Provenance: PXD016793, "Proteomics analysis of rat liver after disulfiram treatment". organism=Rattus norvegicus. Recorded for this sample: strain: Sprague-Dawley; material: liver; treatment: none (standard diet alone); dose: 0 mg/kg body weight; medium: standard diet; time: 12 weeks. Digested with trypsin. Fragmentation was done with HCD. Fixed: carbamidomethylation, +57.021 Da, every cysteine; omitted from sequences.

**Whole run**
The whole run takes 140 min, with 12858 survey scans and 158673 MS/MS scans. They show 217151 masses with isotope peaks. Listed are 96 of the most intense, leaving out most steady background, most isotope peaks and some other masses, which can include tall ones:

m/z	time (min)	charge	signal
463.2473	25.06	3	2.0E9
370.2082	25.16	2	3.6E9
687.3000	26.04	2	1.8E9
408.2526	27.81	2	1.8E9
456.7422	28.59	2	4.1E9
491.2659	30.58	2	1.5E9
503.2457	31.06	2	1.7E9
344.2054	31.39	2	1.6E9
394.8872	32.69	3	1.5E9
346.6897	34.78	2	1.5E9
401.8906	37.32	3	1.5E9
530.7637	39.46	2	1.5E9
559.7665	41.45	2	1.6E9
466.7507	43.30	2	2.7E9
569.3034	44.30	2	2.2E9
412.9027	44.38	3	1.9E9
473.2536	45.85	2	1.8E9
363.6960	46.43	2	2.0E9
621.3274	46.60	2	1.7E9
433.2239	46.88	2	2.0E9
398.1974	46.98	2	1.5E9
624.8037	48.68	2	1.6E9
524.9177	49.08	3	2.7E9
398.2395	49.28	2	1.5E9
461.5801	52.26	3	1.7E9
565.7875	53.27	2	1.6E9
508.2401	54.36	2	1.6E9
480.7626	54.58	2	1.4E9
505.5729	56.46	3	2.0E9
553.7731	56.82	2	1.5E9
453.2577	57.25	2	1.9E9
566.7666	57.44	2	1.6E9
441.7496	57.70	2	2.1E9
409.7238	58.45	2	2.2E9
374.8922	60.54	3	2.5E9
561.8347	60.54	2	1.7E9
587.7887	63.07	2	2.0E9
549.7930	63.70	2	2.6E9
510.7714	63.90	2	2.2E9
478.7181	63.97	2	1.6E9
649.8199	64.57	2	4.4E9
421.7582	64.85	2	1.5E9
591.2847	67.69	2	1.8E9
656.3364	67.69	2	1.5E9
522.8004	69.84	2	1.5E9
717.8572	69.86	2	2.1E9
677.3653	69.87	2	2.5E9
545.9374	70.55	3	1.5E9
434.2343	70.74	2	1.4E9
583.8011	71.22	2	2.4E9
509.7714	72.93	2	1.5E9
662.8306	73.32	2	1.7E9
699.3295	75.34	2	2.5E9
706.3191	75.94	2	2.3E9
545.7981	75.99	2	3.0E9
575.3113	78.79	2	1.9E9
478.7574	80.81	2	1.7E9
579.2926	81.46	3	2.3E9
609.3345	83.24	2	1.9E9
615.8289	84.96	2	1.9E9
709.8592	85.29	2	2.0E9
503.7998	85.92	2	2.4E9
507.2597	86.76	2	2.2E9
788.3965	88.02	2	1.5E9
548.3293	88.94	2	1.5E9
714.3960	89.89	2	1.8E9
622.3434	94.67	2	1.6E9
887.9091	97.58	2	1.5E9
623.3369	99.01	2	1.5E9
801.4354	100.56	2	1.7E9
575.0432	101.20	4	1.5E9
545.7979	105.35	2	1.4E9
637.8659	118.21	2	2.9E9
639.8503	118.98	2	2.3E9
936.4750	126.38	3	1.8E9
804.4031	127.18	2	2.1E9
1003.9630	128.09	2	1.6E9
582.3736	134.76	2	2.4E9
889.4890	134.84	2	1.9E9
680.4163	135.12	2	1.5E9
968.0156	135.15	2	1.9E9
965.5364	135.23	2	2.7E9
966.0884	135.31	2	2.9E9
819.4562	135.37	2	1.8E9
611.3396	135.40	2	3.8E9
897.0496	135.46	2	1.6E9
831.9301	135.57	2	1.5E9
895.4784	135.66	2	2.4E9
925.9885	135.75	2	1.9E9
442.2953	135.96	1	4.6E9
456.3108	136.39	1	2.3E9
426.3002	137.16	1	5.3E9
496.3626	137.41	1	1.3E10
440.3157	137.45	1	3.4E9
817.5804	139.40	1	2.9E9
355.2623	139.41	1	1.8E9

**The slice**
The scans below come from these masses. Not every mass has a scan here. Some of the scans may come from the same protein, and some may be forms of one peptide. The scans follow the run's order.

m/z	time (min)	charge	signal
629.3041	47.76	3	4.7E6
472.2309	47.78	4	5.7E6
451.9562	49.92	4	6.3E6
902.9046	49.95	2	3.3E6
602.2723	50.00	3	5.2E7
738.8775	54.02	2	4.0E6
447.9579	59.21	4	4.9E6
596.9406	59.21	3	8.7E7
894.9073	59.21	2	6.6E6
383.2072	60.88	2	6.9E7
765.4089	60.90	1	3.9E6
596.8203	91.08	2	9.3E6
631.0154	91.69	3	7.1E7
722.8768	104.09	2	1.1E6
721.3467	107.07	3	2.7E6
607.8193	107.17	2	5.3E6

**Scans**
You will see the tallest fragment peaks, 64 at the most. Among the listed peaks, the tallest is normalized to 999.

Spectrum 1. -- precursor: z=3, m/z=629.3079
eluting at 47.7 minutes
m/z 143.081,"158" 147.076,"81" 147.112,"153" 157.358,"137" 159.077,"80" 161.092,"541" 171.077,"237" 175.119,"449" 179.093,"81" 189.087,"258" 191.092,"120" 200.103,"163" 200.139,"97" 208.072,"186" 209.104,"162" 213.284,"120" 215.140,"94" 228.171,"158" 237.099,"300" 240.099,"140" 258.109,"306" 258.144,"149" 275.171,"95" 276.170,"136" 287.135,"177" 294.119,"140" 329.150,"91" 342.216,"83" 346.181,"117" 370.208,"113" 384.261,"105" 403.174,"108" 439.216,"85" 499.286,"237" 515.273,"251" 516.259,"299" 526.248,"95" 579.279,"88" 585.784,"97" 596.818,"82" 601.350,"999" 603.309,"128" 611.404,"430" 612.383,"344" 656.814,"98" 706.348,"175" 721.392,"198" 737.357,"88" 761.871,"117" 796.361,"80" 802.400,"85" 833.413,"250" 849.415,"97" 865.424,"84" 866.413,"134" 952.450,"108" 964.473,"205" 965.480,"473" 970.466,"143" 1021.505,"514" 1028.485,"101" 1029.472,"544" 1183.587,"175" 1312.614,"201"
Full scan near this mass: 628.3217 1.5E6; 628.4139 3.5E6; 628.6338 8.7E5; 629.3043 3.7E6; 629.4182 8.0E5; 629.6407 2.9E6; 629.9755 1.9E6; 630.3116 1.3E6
What it could be:
#1 TSSAQVEGGVHGLHSYEK | almost certain, 99%
Fragment annotation:
- 147.11: y1
- 161.09: a2
- 171.08: b2-H2O
- 189.09: b2
- 258.11: b3-H2O
- 258.14: y2-H2O
- 287.14: int(SAQ)
- 439.22: y3
- 526.25: y4
- 656.81: y12++
- 706.35: y13++
- 761.87: y14-NH3++
- 833.41: y7
- 849.42: y16++
- 952.45: y8-H2O
- 970.47: y8
- 1183.59: y11
- 1312.61: y12

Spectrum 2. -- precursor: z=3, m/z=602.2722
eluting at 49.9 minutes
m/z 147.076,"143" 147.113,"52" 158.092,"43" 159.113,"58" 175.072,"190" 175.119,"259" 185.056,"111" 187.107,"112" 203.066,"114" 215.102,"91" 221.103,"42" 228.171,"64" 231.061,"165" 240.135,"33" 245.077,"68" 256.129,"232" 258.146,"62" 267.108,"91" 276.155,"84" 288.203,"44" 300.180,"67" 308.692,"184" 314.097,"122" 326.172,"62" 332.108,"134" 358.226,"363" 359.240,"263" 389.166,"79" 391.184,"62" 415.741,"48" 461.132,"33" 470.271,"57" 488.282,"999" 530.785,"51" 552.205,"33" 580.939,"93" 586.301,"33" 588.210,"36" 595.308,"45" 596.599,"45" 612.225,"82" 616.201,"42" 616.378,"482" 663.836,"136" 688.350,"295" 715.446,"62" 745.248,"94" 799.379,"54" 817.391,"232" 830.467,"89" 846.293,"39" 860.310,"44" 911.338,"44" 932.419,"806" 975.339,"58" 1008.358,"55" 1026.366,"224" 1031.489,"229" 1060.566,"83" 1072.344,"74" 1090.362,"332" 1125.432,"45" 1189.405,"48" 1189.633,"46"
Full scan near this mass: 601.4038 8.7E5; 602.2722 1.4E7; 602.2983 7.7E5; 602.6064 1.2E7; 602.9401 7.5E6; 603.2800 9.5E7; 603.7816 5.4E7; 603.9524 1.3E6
What it could be:
#1 DDTM(ox)HETEDVKEAIR | almost certain, 99%
Fragment annotation:
- 158.09: y1-NH3
- 175.12: y1
- 187.11: int(DV-CO)
- 203.07: a2
- 215.10: int(DV)
- 228.17: int(VK)
- 231.06: b2
- 240.14: int(KE-H2O)
- 245.08: int(ED)
- 258.15: int(KE)
- 267.11: int(HE)
- 288.20: y2
- 300.18: y5-NH3++
- 308.69: y5++
- 314.10: b3-H2O
- 332.11: b3
- 358.23: y6++
- 359.24: y3
- 415.74: y7++
- 461.13: b4-H2O
- 470.27: y4-H2O
- 488.28: y4
- 530.79: y9++
- 552.21: b5-CH4SO
- 580.94: parent-CH4SO+++
- 586.30: y10-H2O++
- 588.21: a5
- 595.31: y10++
- 596.60: parent-NH3+++
- 616.20: b5
- 616.38: y5
- 663.84: y11++
- 715.45: y6
- 745.25: b6
- 830.47: y7
- 846.29: b7
- 911.34: b8-CH4SO
- 975.34: b8
- 1026.37: b9-CH4SO
- 1060.57: y9
- 1072.34: b9-H2O
- 1090.36: b9
- 1125.43: b10-CH4SO

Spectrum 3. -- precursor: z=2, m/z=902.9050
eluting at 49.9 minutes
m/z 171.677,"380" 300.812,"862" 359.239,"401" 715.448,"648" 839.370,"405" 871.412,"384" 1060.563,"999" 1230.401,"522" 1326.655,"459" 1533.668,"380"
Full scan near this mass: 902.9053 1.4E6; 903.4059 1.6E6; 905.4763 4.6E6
The same neutral mass as scan 2, at another charge and at about the same time. Recurring here: scan 2's y3, y6 and y9.
What it could be:
#1 DDTM(ox)HETEDVKEAIR | highly likely, 90%
Fragment annotation:
- 359.24: y3
- 715.45: y6
- 1060.56: y9
- 1326.66: y11

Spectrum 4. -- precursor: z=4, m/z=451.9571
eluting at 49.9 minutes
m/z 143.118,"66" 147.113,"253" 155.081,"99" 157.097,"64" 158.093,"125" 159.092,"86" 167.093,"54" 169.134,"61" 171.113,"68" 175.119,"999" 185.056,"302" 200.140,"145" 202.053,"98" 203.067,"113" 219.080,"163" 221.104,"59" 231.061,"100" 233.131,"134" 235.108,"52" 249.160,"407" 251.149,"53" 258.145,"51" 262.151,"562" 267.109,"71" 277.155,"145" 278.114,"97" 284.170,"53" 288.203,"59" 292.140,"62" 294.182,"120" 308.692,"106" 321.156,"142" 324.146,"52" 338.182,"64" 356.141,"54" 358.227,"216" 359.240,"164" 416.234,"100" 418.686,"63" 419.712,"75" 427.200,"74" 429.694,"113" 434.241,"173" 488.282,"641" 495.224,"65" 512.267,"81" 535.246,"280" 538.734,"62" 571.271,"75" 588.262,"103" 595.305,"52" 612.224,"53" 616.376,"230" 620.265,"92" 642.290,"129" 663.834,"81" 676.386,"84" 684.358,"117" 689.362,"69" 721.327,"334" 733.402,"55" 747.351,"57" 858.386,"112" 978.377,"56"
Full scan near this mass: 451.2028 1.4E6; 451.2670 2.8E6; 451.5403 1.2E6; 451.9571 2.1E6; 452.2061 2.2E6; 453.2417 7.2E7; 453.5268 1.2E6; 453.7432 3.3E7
The same neutral mass as scan 2, in a different charge state and at about the same time. The peaks in common include that scan's y2, y3, y4, y5, y5++, y6++, y10++ and y11++.
What it could be:
#1 DDTM(ox)HETEDVKEAIR | almost certain, 99%
Fragment annotation:
- 158.09: y1-NH3
- 175.12: y1
- 203.07: a2
- 231.06: b2
- 288.20: y2
- 308.69: y5++
- 358.23: y6++
- 359.24: y3
- 488.28: y4
- 595.31: y10++
- 616.38: y5
- 663.83: y11++

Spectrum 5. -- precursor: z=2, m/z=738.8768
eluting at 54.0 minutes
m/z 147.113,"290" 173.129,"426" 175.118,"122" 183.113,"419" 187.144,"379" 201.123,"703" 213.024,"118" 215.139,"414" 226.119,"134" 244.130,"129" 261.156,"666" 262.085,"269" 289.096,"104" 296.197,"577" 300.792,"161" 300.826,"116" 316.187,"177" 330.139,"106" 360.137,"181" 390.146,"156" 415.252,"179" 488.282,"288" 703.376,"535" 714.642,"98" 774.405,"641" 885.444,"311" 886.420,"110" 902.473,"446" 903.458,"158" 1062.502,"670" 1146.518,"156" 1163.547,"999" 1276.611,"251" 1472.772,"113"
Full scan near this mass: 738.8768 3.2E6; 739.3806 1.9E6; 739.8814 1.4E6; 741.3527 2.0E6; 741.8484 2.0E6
What it could be:
#1 VTITCQASQNINK | almost certain, 99%
Fragment annotation:
- 147.11: y1
- 173.13: a2
- 183.11: b2-H2O
- 187.14: int(TI-CO)
- 201.12: b2
- 215.14: int(TI)
- 244.13: y2-NH3
- 261.16: y2
- 262.09: int(TC)
- 289.10: int(CQ)
- 296.20: b3-H2O
- 316.19: int(TIT)
- 330.14: int(SQN)
- 390.15: int(TCQ)
- 415.25: b4
- 488.28: y4
- 703.38: y6
- 774.41: y7
- 885.44: y8-NH3
- 902.47: y8
- 1062.50: y9
- 1146.52: y10-NH3
- 1163.55: y10

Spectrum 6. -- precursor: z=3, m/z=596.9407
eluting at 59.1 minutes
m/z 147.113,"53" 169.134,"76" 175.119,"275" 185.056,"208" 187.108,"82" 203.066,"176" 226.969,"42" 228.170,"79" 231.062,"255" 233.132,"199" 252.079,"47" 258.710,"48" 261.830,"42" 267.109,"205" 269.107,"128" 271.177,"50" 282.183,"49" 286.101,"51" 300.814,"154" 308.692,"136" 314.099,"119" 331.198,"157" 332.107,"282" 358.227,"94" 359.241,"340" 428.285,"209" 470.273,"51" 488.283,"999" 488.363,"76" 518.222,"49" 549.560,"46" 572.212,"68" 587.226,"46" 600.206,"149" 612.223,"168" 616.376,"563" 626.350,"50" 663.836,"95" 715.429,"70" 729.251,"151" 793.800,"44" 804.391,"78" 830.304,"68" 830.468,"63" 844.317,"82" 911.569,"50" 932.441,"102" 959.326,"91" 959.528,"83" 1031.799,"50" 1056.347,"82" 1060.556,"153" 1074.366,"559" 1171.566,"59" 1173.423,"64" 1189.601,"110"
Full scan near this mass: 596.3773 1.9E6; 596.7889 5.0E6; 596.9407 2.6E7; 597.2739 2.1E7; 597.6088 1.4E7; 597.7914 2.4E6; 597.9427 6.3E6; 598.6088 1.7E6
Against scan 2, this peptide measures about 15.99 Da lighter. The peaks in common include scan 2's y3, y4, y5, y5++, y6++, y7, y9 and y11++. Moved by the same mass: scan 2's b5 to 600.21, b6 to 729.25, b7 to 830.30, b8 to 959.33, b9 to 1074.37.
What it could be:
#1 DDTMHETEDVKEAIR | almost certain, 99%
Fragment annotation:
- 175.12: y1
- 203.07: a2
- 228.17: int(VK)
- 231.06: b2
- 267.11: int(HE)
- 269.11: int(MH)
- 271.18: y2-NH3
- 308.69: y5++
- 314.10: b3-H2O
- 332.11: b3
- 358.23: y6++
- 359.24: y3
- 470.27: y4-H2O
- 488.28: y4
- 572.21: a5
- 587.23: b10++
- 600.21: b5
- 616.38: y5
- 663.84: y11++
- 729.25: b6
- 830.30: b7
- 830.47: y7
- 959.33: b8
- 959.53: y8
- 1056.35: b9-H2O
- 1060.56: y9
- 1074.37: b9
- 1173.42: b10
- 1189.60: y10

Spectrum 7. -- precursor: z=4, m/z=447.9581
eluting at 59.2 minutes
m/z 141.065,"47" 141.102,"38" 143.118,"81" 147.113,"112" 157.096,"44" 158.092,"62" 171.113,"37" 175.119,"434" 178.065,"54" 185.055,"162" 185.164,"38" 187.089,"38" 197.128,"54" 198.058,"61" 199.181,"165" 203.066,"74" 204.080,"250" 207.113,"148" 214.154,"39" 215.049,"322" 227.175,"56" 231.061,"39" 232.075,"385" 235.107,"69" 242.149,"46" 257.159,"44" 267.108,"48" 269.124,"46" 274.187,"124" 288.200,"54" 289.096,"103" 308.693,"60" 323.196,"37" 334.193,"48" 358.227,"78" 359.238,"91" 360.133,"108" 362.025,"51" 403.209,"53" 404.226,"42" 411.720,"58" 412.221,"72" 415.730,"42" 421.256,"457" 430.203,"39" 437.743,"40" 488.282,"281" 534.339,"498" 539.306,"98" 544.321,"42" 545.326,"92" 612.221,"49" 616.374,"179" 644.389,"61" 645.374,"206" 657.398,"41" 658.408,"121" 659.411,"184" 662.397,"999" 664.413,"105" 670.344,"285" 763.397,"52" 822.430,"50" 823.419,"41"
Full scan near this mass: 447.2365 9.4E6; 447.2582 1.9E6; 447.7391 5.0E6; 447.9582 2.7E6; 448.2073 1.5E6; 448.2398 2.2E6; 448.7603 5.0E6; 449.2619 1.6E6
Same neutral mass as scan 6, in a different charge state and at about the same time. Shared peaks include scan 6's b2, y1, y3, y4, y5, y5++ and y6++.
What it could be:
#1 DDTMHETEDVKEAIR | almost certain, 99%
Fragment annotation:
- 158.09: y1-NH3
- 175.12: y1
- 203.07: a2
- 231.06: b2
- 288.20: y2
- 308.69: y5++
- 358.23: y6++
- 359.24: y3
- 488.28: y4
- 616.37: y5

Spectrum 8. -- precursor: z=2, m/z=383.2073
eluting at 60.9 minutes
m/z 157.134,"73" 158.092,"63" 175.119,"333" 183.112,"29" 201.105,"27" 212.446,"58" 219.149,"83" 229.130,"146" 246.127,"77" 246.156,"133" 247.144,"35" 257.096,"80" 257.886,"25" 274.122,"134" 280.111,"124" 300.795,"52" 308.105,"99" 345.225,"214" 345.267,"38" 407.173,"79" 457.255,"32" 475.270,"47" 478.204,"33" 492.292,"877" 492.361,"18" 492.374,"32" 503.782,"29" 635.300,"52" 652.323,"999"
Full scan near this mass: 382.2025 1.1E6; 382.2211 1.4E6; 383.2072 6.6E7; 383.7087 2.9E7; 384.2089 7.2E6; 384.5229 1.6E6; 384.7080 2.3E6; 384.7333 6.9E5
What it could be:
#1 MAAFGLR | highly likely, 95%
Fragment annotation:
- 158.09: y1-NH3
- 175.12: y1
- 246.13: a3
- 274.12: b3
- 345.23: y3
- 475.27: y4-NH3
- 492.29: y4

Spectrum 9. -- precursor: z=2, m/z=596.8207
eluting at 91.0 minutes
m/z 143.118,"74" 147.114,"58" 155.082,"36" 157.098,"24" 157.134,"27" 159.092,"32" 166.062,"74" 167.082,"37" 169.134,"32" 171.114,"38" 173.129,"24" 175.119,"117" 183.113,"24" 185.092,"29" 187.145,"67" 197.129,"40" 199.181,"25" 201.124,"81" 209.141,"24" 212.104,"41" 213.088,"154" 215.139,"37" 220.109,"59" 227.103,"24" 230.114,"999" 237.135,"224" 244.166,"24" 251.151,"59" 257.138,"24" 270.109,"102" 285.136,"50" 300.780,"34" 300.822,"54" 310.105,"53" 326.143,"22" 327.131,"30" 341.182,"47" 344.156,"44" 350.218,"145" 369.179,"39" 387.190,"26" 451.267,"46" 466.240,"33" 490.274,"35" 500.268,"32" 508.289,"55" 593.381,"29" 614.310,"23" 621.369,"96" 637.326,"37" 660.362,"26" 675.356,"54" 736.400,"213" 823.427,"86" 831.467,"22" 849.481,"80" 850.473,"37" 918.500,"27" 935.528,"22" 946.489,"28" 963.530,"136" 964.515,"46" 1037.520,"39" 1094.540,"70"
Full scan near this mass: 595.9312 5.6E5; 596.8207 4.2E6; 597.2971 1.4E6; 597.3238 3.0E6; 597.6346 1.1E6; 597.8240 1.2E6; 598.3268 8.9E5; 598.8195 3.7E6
What it could be: no peptide assigned

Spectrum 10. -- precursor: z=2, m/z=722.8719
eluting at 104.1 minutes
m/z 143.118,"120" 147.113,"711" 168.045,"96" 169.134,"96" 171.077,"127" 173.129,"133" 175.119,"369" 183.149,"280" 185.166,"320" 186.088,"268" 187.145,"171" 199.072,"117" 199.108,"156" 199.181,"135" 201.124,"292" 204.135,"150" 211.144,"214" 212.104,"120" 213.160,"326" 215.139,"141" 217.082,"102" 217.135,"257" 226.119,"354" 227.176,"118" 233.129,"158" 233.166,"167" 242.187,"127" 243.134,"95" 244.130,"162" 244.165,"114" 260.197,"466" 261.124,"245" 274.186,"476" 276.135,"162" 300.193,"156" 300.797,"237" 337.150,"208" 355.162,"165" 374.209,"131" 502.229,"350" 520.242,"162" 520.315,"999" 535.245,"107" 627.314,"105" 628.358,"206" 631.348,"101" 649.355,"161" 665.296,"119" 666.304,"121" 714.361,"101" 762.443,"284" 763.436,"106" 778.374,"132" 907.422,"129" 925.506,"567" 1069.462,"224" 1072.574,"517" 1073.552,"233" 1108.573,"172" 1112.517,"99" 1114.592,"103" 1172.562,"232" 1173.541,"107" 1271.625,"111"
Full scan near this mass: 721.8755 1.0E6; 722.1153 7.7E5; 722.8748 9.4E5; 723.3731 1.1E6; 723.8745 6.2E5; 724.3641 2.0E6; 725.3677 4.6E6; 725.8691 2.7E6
What it could be:
#1 EDKFYLEPYLK | almost certain, 99%
Fragment annotation:
- 147.11: y1
- 217.08: a2
- 242.19: y2-H2O
- 260.20: y2
- 355.16: b3-H2O
- 374.21: int(PYL)
- 502.23: b4-H2O
- 520.24: b4
- 520.32: y4
- 631.35: y5-H2O
- 649.36: y5
- 665.30: b5-H2O
- 714.36: parent-NH3++
- 762.44: y6
- 778.37: b6-H2O
- 907.42: b7-H2O
- 925.51: y7
- 1072.57: y8

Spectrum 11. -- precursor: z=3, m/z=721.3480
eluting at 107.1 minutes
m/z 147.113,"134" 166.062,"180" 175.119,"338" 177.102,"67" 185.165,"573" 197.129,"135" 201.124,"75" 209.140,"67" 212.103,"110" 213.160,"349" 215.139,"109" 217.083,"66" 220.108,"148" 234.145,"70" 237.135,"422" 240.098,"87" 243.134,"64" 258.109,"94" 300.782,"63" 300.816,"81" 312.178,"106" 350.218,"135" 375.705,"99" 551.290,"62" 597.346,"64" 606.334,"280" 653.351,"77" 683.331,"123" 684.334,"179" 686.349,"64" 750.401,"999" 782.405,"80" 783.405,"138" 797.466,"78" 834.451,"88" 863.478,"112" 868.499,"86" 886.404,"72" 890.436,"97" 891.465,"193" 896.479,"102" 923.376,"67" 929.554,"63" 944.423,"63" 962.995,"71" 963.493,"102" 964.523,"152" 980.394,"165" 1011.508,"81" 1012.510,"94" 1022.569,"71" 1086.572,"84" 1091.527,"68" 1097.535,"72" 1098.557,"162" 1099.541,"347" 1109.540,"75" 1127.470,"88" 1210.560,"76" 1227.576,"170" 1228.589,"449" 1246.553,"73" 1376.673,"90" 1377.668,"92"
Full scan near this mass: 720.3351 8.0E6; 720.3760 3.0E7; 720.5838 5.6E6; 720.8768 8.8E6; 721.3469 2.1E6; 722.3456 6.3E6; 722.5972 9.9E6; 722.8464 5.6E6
What it could be:
#1 (ac)-MDDKEYVGFATLPNQVHR | almost certain, 99%
Fragment annotation:
- 175.12: y1
- 312.18: y2
- 375.71: y6++
- 653.35: y5
- 750.40: y6
- 863.48: y7
- 923.38: b7
- 964.52: y8
- 980.39: b8
- 1127.47: b9
Another precursor seems to contribute: VHLLNAHGLDEAGIDGGGIFR, charge 3, m/z 721.04; its peaks: b2 237.14, b3 350.22, y6 606.33, y8 834.45, y9 891.47, y14 1376.67

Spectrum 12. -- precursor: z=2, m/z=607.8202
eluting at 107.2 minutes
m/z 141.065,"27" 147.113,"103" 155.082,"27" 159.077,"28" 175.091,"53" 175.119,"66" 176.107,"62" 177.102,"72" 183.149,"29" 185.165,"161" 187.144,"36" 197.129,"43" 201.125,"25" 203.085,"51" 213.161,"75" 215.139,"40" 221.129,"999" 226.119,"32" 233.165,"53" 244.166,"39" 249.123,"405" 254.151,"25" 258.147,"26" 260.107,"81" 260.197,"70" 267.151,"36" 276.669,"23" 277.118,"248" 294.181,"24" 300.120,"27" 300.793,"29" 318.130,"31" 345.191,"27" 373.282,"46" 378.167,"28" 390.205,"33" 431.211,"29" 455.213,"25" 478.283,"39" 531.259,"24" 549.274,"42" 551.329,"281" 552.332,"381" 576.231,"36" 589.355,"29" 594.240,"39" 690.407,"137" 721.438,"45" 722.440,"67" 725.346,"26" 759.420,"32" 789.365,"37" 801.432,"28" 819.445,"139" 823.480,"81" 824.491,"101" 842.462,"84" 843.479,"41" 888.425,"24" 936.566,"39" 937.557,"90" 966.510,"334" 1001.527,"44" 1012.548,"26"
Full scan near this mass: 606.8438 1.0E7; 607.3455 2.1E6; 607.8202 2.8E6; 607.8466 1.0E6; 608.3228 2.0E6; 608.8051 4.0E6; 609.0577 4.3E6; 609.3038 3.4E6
What it could be:
#1 TFFETSEILK | almost certain, 99%
Fragment annotation:
- 147.11: y1
- 221.13: a2
- 249.12: b2
- 260.20: y2
- 277.12: int(FE)
- 300.12: int(ETS-H2O)
- 318.13: int(ETS)
- 373.28: y3
- 378.17: int(FET)
- 431.21: int(TSEI)
- 589.36: y5
- 690.41: y6
- 801.43: y7-H2O
- 819.45: y7
- 966.51: y8

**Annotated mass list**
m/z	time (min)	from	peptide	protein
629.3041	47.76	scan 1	TSSAQVEGGVHGLHSYEK	Impdh2
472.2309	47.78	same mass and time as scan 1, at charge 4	TSSAQVEGGVHGLHSYEK	Impdh2
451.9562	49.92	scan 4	DDTM(ox)HETEDVKEAIR	Uqcrb
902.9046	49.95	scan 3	DDTM(ox)HETEDVKEAIR	Uqcrb
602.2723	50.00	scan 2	DDTM(ox)HETEDVKEAIR	Uqcrb
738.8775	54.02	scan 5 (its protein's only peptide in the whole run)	VTITCQASQNINK	RCG53365 (A6KN06) (rests on one peptide)
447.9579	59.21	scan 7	DDTMHETEDVKEAIR	Uqcrb
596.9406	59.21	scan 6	DDTMHETEDVKEAIR	Uqcrb
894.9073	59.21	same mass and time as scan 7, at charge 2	DDTMHETEDVKEAIR	Uqcrb
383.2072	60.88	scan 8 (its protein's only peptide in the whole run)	MAAFGLR	Cwf19l2 (rests on one peptide)
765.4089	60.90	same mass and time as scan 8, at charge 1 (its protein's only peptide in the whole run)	MAAFGLR	Cwf19l2 (rests on one peptide)
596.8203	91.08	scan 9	not assigned	-
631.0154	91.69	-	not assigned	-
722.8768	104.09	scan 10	EDKFYLEPYLK	Uqcrb
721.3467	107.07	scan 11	(ac)-MDDKEYVGFATLPNQVHR	Septin4
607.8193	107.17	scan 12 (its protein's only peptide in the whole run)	TFFETSEILK	Ugt1a5 (rests on one peptide)

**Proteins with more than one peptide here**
- Scans 2, 3, 4, 6, 7 and 10: 2 peptides of Cytochrome b-c1 complex subunit 7 (Uqcrb, K3W4V0). These scans cover residues 35-49 and 86-96 of its 111 residues.